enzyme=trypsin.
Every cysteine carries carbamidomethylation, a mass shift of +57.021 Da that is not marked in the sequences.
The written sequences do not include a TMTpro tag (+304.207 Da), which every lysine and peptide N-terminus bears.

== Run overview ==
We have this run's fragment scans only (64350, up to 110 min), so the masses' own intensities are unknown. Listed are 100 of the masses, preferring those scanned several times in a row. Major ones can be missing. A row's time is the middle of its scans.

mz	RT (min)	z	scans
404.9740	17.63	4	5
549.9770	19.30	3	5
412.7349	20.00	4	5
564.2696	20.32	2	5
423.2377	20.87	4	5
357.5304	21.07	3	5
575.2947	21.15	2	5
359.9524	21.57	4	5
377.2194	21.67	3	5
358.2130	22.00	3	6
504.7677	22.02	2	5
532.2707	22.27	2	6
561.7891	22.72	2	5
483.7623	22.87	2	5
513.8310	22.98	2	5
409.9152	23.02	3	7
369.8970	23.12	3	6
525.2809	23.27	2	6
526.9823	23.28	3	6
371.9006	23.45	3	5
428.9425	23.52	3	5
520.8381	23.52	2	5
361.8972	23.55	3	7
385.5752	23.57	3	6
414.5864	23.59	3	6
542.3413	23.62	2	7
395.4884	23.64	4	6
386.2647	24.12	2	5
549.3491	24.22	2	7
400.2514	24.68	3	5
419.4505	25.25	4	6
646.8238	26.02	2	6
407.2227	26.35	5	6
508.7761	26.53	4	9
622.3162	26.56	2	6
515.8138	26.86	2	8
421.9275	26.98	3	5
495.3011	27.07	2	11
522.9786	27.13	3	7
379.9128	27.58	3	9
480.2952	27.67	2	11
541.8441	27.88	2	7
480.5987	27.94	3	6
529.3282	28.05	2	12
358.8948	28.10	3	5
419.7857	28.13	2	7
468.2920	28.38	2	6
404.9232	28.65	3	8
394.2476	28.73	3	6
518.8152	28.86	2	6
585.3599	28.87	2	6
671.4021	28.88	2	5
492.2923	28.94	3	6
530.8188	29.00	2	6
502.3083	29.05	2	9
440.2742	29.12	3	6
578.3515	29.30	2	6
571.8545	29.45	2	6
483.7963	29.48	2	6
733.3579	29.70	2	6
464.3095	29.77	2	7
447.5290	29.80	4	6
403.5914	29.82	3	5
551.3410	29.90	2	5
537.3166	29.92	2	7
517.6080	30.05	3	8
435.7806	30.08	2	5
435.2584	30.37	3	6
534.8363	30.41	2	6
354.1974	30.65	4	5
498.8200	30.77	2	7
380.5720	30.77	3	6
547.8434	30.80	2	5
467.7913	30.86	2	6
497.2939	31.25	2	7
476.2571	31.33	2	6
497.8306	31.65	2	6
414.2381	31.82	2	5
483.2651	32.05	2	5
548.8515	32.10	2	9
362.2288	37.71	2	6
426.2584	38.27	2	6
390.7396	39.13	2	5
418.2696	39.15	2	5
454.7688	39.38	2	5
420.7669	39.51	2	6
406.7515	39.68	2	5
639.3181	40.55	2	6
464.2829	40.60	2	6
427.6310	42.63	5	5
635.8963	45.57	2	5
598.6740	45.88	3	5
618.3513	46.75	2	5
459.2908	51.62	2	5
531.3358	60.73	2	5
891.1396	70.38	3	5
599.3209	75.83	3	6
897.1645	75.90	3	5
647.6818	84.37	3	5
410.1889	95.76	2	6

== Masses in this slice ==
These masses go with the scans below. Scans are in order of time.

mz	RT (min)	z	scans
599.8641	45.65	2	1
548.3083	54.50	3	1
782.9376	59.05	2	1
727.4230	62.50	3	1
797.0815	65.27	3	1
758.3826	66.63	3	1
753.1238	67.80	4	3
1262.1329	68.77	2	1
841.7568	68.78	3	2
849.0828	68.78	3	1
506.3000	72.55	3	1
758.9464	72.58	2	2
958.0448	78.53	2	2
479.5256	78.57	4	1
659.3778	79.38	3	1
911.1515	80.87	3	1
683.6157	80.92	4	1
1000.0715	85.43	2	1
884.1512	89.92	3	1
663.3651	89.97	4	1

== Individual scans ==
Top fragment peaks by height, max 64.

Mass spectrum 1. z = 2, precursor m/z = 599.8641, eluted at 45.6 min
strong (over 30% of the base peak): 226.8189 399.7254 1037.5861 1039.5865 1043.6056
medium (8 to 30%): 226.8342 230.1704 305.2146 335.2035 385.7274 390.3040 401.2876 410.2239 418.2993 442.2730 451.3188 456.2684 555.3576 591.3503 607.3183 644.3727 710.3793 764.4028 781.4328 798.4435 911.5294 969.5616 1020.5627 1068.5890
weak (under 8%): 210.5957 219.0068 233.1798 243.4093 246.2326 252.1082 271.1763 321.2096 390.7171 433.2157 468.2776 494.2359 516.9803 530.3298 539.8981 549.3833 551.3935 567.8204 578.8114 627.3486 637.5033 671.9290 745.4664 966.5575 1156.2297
Sequences that fit:
* IHNELIR - 0.95
Ion assignments: y2-NH3+ 271.1763; intact tag 305.2146; a1+ 390.3040; b4-H2O++ 390.7171; b4++ 399.7254; y3+ 401.2876; b1+ 418.2993; b5++ 456.2684; int HNEL 494.2359; y4+ 530.3298; b2+ 555.3576; precursor-NH3++ 591.3503; y5-NH3+ 627.3486; y5+ 644.3727; y6-NH3+ 764.4028; y6+ 781.4328; b4+ 798.4435; b5+ 911.5294

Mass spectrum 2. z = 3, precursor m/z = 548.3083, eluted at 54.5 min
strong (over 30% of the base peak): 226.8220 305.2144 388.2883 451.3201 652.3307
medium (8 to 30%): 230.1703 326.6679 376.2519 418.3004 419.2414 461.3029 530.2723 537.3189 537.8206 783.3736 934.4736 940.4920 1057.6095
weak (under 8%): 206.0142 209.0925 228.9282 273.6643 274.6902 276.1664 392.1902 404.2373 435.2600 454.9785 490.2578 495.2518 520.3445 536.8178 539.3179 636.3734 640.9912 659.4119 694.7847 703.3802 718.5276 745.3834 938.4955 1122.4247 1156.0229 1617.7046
Sequences that fit:
* AM[+15.9949]EMLAQPK - 0.98
Ion assignments: y2++ 274.6902; intact tag 305.2144; b1+ 376.2519; y1+ 451.3201; b3+ 652.3307; y3-NH3+ 659.4119; b4+ 783.3736

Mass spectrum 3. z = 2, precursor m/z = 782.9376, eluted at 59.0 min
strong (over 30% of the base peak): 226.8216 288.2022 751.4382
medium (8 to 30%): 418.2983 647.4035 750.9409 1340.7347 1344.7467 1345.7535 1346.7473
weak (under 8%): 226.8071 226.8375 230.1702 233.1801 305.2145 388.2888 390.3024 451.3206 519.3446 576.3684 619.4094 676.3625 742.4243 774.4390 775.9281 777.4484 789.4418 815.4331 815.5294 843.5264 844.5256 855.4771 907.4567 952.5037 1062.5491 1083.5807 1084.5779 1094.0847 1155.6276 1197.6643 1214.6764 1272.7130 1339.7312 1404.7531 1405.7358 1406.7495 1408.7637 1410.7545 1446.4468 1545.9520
Sequences that fit:
* LTGAPVM[+15.9949]ATDLR - 0.99
Ion assignments: y2+ 288.2022; intact tag 305.2145; a1+ 390.3024; b1+ 418.2983; b2+ 519.3446; b3+ 576.3684; a4+ 619.4094; b4+ 647.4035; precursor-CH4SO++ 750.9409; a6+ 815.5294; b6+ 843.5264; y11-CH4SO+ 1083.5807

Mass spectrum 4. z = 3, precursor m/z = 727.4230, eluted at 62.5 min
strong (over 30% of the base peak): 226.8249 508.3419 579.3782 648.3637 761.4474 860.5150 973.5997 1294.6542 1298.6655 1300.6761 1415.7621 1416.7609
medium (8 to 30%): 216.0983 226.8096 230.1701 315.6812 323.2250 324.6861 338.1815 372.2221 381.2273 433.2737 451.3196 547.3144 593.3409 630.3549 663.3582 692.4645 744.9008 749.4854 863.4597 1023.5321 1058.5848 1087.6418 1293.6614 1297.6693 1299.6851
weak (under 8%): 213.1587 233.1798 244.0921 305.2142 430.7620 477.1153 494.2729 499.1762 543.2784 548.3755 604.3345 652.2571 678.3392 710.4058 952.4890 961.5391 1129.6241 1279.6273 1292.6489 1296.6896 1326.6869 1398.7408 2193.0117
Sequences that fit:
* NQTIVINTDQGIAGK - 0.99
Ion assignments: intact tag 305.2142; y6-NH3++ 430.7620; y1+ 451.3196; y2+ 508.3419; b2+ 547.3144; y3+ 579.3782; y9++ 604.3345; b3-H2O+ 630.3549; b3+ 648.3637; y4+ 692.4645; y11++ 710.4058; y5+ 749.4854; b4+ 761.4474; b5+ 860.5150; b6+ 973.5997; b7+ 1087.6418
Likely interfering peptide: QAMVEVVYGR (2+), giving y4+ 494.2729; y5+ 593.3409; b5+ 863.4597; y8+ 952.4890; y9+ 1023.5321

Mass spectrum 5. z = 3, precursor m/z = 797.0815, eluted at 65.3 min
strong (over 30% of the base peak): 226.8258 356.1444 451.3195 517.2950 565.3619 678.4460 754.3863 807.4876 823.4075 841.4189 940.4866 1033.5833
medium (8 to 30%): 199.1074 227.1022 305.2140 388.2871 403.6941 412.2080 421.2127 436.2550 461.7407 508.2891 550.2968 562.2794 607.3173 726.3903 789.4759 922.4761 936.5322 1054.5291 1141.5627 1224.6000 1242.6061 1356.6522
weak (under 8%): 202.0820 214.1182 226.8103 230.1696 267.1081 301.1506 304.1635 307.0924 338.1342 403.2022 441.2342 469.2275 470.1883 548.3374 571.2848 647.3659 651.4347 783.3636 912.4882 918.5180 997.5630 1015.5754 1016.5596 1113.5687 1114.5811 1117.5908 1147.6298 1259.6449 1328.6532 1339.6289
Sequences that fit:
* MNGFSVNSTNPEEINK - 0.99
Ion assignments: int PE-CO 199.1074; int NS 202.0820; int VN 214.1182; int PE 227.1022; int SVN 301.1506; intact tag 305.2140; int PEE-H2O 338.1342; int PEE 356.1444; b1+ 436.2550; y1+ 451.3195; int PEEI 469.2275; int NPEE 470.1883; y6-H2O++ 508.2891; y6++ 517.2950; y2-NH3+ 548.3374; b2+ 550.2968; y2+ 565.3619; b3+ 607.3173; y3+ 678.4460; a4+ 726.3903; b4+ 754.3863; y4-H2O+ 789.4759; y4+ 807.4876; b5-H2O+ 823.4075; b5+ 841.4189; a6+ 912.4882; y5-H2O+ 918.5180; b6-H2O+ 922.4761; y5+ 936.5322; b6+ 940.4866; y6-H2O+ 1015.5754; y6-NH3+ 1016.5596; y6+ 1033.5833; b7+ 1054.5291; a8+ 1113.5687; b8+ 1141.5627; y7+ 1147.6298; b9-H2O+ 1224.6000; b9+ 1242.6061; a10+ 1328.6532; b10-NH3+ 1339.6289; b10+ 1356.6522

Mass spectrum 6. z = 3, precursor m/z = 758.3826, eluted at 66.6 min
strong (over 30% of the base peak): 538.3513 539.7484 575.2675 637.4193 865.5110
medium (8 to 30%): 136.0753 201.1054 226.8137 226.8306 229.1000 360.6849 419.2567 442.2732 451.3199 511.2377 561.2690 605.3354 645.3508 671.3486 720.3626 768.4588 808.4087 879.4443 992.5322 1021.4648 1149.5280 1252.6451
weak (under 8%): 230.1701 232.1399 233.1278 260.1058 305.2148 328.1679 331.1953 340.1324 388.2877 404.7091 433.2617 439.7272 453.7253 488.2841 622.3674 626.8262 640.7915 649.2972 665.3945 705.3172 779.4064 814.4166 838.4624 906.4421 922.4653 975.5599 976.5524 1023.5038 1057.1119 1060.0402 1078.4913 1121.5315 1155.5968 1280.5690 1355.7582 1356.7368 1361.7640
Sequences that fit:
* HYDWN[+0.9840]GAMQPMVSK - 0.99
Ion assignments: immonium Y 136.0753; int PM-CO 201.1054; int PM 229.1000; int MQ 260.1058; intact tag 305.2148; int PMV 328.1679; b3++ 360.6849; y5++ 433.2617; b1+ 442.2732; y1+ 451.3199; b4++ 453.7253; y6-H2O++ 488.2841; b5++ 511.2377; y2+ 538.3513; b6++ 539.7484; b7++ 575.2675; b2+ 605.3354; y3+ 637.4193; b8++ 640.7915; b3+ 720.3626; y4+ 768.4588; y5+ 865.5110; b4+ 906.4421; y6-H2O+ 975.5599; y6-NH3+ 976.5524; b5+ 1021.4648; b6+ 1078.4913; a7+ 1121.5315; b7+ 1149.5280; b8+ 1280.5690

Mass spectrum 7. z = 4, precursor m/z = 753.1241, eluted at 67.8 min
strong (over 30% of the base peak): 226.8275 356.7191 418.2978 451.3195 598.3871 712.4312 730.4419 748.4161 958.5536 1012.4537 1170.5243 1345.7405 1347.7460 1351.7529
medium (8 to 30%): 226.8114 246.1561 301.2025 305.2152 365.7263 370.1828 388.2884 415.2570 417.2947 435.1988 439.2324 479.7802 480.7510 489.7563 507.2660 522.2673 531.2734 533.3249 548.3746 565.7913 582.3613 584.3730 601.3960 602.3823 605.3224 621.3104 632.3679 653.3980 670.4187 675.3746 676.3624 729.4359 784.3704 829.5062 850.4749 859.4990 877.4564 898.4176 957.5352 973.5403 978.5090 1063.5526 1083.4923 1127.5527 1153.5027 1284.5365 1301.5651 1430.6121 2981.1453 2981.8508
Sequences that fit: unknown
Some peaks fit a peptide that may have been co-isolated: LPSQVEMSANNYNNFAR (3+), giving y2+ 246.1561; y4+ 507.2660; b3+ 602.3823; y5+ 621.3104; b4+ 730.4419; y6+ 784.3704; b5+ 829.5062; y7+ 898.4176; b6+ 958.5536; y8+ 1012.4537; y9+ 1083.4923; y10+ 1170.5243; y11+ 1301.5651; y12+ 1430.6121

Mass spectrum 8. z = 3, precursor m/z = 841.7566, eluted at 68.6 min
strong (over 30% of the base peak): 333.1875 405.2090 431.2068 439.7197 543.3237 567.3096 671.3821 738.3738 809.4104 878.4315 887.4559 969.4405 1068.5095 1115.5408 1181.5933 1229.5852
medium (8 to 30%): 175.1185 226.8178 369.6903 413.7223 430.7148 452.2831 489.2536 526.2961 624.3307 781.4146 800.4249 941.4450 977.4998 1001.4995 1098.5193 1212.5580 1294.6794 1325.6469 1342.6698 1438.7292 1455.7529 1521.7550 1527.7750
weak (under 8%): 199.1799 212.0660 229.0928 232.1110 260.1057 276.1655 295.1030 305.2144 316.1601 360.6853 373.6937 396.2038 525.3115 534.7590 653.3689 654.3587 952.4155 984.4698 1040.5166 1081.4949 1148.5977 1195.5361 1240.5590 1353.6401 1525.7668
Sequences that fit:
* FDGNACVLLNNNSEQPIGTR - 0.50
* FDGNACVILNNNSEQPIGTR - 0.50
The I/L forms fit the peaks equally well.
Ion assignments (best match): y1+ 175.1185; int NN 229.0928; int CV-CO 232.1110; int CV 260.1057; y2+ 276.1655; intact tag 305.2144; y3-NH3+ 316.1601; y3+ 333.1875; b1+ 452.2831; y5-H2O+ 525.3115; y5-NH3+ 526.2961; y5+ 543.3237; b2+ 567.3096; b3+ 624.3307; y6-H2O+ 653.3689; y6-NH3+ 654.3587; y6+ 671.3821; b4+ 738.3738; a5+ 781.4146; y7+ 800.4249; b5+ 809.4104; y8+ 887.4559; a6+ 941.4450; b6-NH3+ 952.4155; b6+ 969.4405; y9-NH3+ 984.4698; y9+ 1001.4995; a7+ 1040.5166; b7+ 1068.5095; y10-NH3+ 1098.5193; y10+ 1115.5408; b8+ 1181.5933; y11-NH3+ 1212.5580; y11+ 1229.5852; b9+ 1294.6794; y12-NH3+ 1325.6469; y12+ 1342.6698; y13-NH3+ 1438.7292; y13+ 1455.7529

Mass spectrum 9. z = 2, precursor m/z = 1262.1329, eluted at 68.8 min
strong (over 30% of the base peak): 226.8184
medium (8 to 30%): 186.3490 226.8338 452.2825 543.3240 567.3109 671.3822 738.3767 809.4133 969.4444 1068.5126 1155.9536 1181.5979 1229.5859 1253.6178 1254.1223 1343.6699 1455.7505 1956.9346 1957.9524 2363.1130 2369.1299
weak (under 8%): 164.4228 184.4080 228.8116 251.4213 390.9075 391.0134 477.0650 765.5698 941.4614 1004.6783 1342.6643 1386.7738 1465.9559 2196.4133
Sequences that fit:
* FDGNACVLLNNNSEQPIGTR - 0.50
* FDGNACVILNNNSEQPIGTR - 0.50
The I/L forms fit the peaks equally well.
Ion assignments (best match): b1+ 452.2825; y5+ 543.3240; b2+ 567.3109; y6+ 671.3822; b4+ 738.3767; b5+ 809.4133; y17-H2O++ 941.4614; b6+ 969.4444; b7+ 1068.5126; b8+ 1181.5979; y11+ 1229.5859; precursor-NH3++ 1253.6178; y12+ 1342.6643; y13+ 1455.7505; y18+ 1956.9346; y18+ isotope 1957.9524

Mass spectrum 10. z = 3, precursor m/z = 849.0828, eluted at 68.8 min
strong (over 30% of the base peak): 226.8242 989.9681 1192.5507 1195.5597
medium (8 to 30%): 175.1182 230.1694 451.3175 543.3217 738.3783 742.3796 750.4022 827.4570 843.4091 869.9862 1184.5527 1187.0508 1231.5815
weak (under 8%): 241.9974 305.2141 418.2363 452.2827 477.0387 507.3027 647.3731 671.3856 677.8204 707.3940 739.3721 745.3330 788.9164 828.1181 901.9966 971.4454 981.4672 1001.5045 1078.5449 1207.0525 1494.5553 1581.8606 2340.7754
Sequences that fit:
* FDGNACVLLNNNSEQPIGTR with a sodium ion in place of a proton (+21.982 Da); the site is not settled - 0.20
* FDGNACVILNNNSEQPIGTR and a sodium ion in place of a proton (+21.982 Da), position not fixed by the fragments - 0.20
The I/L forms fit the peaks equally well.
Ion assignments (best match): y1+ 175.1182; intact tag 305.2141; b1+ 452.2827; y5+ 543.3217; y6+ 671.3856; b4+ 738.3783; y13++ 739.3721; y14++ 788.9164; precursor-NH3+++ 843.4091; y18-NH3++ 981.4672; y18++ 989.9681

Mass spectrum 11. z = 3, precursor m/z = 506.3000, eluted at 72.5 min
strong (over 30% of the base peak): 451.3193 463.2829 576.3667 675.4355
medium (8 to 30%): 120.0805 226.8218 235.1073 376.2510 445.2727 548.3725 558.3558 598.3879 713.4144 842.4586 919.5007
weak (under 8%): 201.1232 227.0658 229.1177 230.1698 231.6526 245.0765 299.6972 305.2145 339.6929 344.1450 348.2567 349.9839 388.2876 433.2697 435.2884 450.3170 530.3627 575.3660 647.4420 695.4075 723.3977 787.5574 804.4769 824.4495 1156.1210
Sequences that fit:
* ASLVEDFK - 0.99
Ion assignments: immonium F 120.0805; int SL 201.1232; int ED-H2O 227.0658; int VE 229.1177; int ED 245.0765; y2++ 299.6972; intact tag 305.2145; int VED 344.1450; a1+ 348.2567; b1+ 376.2510; a2+ 435.2884; b2-H2O+ 445.2727; y1+ 451.3193; b2+ 463.2829; a3+ 548.3725; b3-H2O+ 558.3558; b3+ 576.3667; y2+ 598.3879; a4+ 647.4420; b4+ 675.4355; y3-H2O+ 695.4075; y3+ 713.4144; b5+ 804.4769; y4-H2O+ 824.4495; y4+ 842.4586; b6+ 919.5007

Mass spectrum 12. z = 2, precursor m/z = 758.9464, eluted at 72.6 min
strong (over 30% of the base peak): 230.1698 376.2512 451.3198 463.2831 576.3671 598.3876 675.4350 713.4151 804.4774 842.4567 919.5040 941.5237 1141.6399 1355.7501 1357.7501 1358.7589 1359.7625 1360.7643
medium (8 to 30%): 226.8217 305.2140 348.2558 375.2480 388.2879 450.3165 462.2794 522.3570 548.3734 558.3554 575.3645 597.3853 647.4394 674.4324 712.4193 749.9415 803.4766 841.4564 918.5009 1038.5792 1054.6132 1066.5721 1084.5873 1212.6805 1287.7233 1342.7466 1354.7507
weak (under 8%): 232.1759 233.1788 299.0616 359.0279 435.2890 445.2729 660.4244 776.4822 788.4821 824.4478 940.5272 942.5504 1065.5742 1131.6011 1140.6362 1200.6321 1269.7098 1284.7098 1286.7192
Same neutral mass as scan 11, at another charge and at about the same time. Recurring here: that scan's b3+, b4+, b5+, b6+, y1+, y2+, y3+ and y4+.
Sequences that fit:
* ASLVEDFK - 0.99
Ion assignments: intact tag 305.2140; a1+ 348.2558; b1+ 376.2512; a2+ 435.2890; b2-H2O+ 445.2729; y1+ 451.3198; b2+ 463.2831; a3+ 548.3734; b3-H2O+ 558.3554; b3+ 576.3671; y2+ 598.3876; a4+ 647.4394; b4+ 675.4350; y3+ 713.4151; precursor-H2O++ 749.9415; a5+ 776.4822; b5+ 804.4774; y4-H2O+ 824.4478; y4+ 842.4567; b6+ 919.5040; y5+ 941.5237; a7+ 1038.5792; y6+ 1054.6132; b7+ 1066.5721; y7+ 1141.6399

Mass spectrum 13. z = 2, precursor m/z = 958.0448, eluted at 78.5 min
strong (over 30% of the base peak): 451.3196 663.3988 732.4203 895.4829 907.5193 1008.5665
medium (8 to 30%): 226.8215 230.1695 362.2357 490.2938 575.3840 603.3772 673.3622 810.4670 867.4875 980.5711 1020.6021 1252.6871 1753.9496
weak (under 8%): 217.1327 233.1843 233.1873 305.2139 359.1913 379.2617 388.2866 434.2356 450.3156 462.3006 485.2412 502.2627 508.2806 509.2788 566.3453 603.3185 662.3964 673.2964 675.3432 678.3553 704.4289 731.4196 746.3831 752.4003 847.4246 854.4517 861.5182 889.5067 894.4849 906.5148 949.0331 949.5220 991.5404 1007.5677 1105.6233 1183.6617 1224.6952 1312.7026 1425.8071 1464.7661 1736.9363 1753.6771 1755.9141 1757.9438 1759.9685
Sequences that fit:
* GQIEYIPFPDK - 0.99
Ion assignments: intact tag 305.2139; b1+ 362.2357; y1+ 451.3196; a2+ 462.3006; b2+ 490.2938; y2+ 566.3453; a3+ 575.3840; b3+ 603.3772; y3+ 663.3988; a4+ 704.4289; b4+ 732.4203; y4+ 810.4670; a5+ 867.4875; y5-H2O+ 889.5067; b5+ 895.4829; y5+ 907.5193; precursor-H2O++ 949.0331; precursor-NH3++ 949.5220; a6+ 980.5711; b6-NH3+ 991.5404; b6+ 1008.5665; y6+ 1020.6021; b7+ 1105.6233; y7+ 1183.6617; a8+ 1224.6952; b8+ 1252.6871; y8+ 1312.7026; b10+ 1464.7661

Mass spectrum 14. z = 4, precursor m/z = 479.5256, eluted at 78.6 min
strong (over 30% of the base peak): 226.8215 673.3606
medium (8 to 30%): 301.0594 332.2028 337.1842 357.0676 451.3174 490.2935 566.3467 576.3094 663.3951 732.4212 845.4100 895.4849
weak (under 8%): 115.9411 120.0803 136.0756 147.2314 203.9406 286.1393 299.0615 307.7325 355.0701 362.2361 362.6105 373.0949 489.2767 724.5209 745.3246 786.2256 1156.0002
Same neutral mass as scan 13, at another charge and at about the same time. Recurring here: scan 13's b1+, b2+, b4+, b5+, y1+, y2+ and y3+.
Sequences that fit:
* GQIEYIPFPDK - 0.99
Ion assignments: immonium F 120.0803; immonium Y 136.0756; y3++ 332.2028; b1+ 362.2361; y1+ 451.3174; b2+ 490.2935; y2+ 566.3467; y3+ 663.3951; b4+ 732.4212; b5+ 895.4849

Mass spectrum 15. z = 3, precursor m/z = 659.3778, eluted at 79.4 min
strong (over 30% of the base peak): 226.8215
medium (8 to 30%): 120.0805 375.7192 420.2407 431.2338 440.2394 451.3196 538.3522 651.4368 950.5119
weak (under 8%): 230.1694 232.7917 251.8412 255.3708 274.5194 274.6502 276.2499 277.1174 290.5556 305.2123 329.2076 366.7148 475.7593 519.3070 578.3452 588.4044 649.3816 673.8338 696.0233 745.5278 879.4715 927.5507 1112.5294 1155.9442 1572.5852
Sequences that fit:
* SSVATEAVFELSK - 0.99
Ion assignments: immonium F 120.0805; intact tag 305.2123; y1+ 451.3196; y2+ 538.3522; b3+ 578.3452; b4+ 649.3816; y3+ 651.4368; b6+ 879.4715; y5+ 927.5507; b7+ 950.5119

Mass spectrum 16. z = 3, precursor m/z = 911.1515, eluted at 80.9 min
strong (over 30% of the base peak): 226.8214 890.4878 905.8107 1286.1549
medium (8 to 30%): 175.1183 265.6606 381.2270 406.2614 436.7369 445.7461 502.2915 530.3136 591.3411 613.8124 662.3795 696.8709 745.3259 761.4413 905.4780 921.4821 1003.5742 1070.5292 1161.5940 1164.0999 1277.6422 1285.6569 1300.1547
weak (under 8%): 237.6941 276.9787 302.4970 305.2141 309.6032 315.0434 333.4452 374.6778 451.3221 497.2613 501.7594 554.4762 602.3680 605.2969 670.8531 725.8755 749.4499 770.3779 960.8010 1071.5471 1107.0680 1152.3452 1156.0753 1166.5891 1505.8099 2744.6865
Sequences that fit:
* TGQAVELFNQLPQELNDAQRR - 0.99
Ion assignments: y1+ 175.1183; y4++ 265.6606; intact tag 305.2141; b1+ 406.2614; y7++ 436.7369; y4+ 530.3136; b3+ 591.3411; y10-NH3++ 605.2969; y10++ 613.8124; b4+ 662.3795; y12-NH3++ 725.8755; b5+ 761.4413; b6+ 890.4878; precursor-NH3+++ 905.4780; y15++ 921.4821; b7+ 1003.5742; b11+ 1505.8099

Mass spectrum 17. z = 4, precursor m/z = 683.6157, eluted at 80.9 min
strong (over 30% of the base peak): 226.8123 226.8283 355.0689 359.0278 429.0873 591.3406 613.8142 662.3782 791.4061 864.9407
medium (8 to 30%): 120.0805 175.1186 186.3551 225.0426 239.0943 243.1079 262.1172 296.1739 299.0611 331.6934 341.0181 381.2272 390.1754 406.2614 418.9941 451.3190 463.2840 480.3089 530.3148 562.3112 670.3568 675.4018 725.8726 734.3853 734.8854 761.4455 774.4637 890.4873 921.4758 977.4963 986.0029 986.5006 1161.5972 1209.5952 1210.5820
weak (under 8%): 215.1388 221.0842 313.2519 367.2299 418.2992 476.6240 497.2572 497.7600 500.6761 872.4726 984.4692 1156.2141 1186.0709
Same neutral mass as scan 16, at another charge and at about the same time. The peaks in common include scan 16's b3+, b4+, b5+, b6+, y1+, y4+, y10++ and y15++.
Sequences that fit:
* TGQAVELFNQLPQELNDAQRR - 0.99
Ion assignments: immonium F 120.0805; y1+ 175.1186; int NQ 243.1079; int FN 262.1172; int FNQ 390.1754; b1+ 406.2614; b2+ 463.2840; y4+ 530.3148; b3+ 591.3406; y10++ 613.8142; b4+ 662.3782; y11++ 670.3568; y12-NH3++ 725.8726; y12++ 734.3853; y12++ isotope 734.8854; b5+ 761.4455; y13++ 791.4061; y14++ 864.9407; y7+ 872.4726; b6+ 890.4873; y15++ 921.4758; y16-NH3++ 977.4963; y16++ 986.0029; y16++ isotope 986.5006; y10-NH3+ 1209.5952

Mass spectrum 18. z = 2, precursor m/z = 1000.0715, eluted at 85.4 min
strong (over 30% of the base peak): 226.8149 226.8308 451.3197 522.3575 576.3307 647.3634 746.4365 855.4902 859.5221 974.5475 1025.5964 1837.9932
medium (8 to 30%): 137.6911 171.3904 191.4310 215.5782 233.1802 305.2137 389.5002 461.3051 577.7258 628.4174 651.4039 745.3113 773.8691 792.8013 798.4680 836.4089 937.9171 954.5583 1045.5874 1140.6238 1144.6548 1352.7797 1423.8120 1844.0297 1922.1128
Sequences that fit:
* GVDAVIDAVGFEAK - 0.99
Ion assignments: intact tag 305.2137; y1+ 451.3197; b2+ 461.3051; y2+ 522.3575; b3+ 576.3307; b4+ 647.3634; y3+ 651.4039; b5+ 746.4365; y4+ 798.4680; y5+ 855.4902; b6+ 859.5221; y6+ 954.5583; b7+ 974.5475; y7+ 1025.5964; b8+ 1045.5874; y8+ 1140.6238; b9+ 1144.6548; y10+ 1352.7797; y11+ 1423.8120

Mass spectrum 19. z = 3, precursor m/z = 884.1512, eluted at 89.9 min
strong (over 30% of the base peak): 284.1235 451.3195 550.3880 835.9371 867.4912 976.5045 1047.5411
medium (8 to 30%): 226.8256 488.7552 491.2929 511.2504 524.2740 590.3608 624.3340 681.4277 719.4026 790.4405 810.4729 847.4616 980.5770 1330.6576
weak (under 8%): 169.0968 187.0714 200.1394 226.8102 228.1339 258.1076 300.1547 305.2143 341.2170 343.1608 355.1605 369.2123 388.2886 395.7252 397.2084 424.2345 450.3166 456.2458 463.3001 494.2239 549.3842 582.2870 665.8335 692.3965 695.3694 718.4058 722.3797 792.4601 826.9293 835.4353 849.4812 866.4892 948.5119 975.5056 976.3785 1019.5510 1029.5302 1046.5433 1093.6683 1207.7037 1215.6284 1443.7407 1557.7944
Sequences that fit:
* WVEAGEAPADINLLGEMVK - 0.99
Ion assignments: int AP 169.0968; int GE 187.0714; int IN-CO 200.1394; int IN 228.1339; int EAG 258.1076; int PAD 284.1235; int VEA 300.1547; intact tag 305.2143; y3++ 341.2170; int DIN 343.1608; int GEAP 355.1605; int PADI 397.2084; y1+ 451.3195; int DINL 456.2458; a1+ 463.3001; b1+ 491.2929; int PADIN 511.2504; y2+ 550.3880; b2+ 590.3608; int PADINL 624.3340; y3+ 681.4277; y10++ 718.4058; b3+ 719.4026; b4+ 790.4405; y4-H2O+ 792.4601; y4+ 810.4729; b5+ 847.4616; y5-H2O+ 849.4812; y5+ 867.4912; a6+ 948.5119; b6+ 976.5045; y6+ 980.5770; a7+ 1019.5510; b7-H2O+ 1029.5302; b7+ 1047.5411; y7+ 1093.6683; y8+ 1207.7037; b9+ 1215.6284; b10+ 1330.6576; b11+ 1443.7407; b12+ 1557.7944

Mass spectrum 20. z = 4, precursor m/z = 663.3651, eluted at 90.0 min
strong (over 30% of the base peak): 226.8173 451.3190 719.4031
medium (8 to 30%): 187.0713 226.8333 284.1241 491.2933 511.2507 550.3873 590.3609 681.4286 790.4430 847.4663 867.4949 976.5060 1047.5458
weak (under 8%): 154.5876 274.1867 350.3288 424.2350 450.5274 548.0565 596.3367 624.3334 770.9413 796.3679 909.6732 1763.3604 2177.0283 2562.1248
Same neutral mass as scan 19, at another charge and at about the same time. Recurring here: that scan's b4+, b5+, b6+, b7+, y1+, y2+, y3+ and y5+.
Sequences that fit:
* WVEAGEAPADINLLGEMVK - 0.99
Ion assignments: int GE 187.0713; int PAD 284.1241; y1+ 451.3190; b1+ 491.2933; int PADIN 511.2507; y2+ 550.3873; b2+ 590.3609; int PADINL 624.3334; y3+ 681.4286; b3+ 719.4031; b4+ 790.4430; b5+ 847.4663; y5+ 867.4949; b6+ 976.5060; b7+ 1047.5458

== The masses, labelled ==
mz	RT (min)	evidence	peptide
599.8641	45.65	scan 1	IHNELIR
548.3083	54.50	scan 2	AM[+15.9949]EMLAQPK
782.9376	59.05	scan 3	LTGAPVM[+15.9949]ATDLR
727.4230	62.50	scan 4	NQTIVINTDQGIAGK
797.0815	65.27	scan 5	MNGFSVNSTNPEEINK
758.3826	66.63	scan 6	HYDWN[+0.9840]GAMQPMVSK
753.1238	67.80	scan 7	unknown
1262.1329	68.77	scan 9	FDGNACVLLNNNSEQPIGTR (I or L uncertain)
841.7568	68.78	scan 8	FDGNACVLLNNNSEQPIGTR (I or L uncertain)
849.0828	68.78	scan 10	FDGNACVLLNNNSEQPIGTR plus a sodium ion in place of a proton (+21.982 Da), site not determined (only a guess)
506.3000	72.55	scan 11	ASLVEDFK
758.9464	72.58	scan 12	ASLVEDFK
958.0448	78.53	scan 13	GQIEYIPFPDK
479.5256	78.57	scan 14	GQIEYIPFPDK
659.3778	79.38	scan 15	SSVATEAVFELSK
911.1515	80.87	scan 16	TGQAVELFNQLPQELNDAQRR
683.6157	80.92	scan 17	TGQAVELFNQLPQELNDAQRR
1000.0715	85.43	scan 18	GVDAVIDAVGFEAK
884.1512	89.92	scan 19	WVEAGEAPADINLLGEMVK
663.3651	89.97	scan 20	WVEAGEAPADINLLGEMVK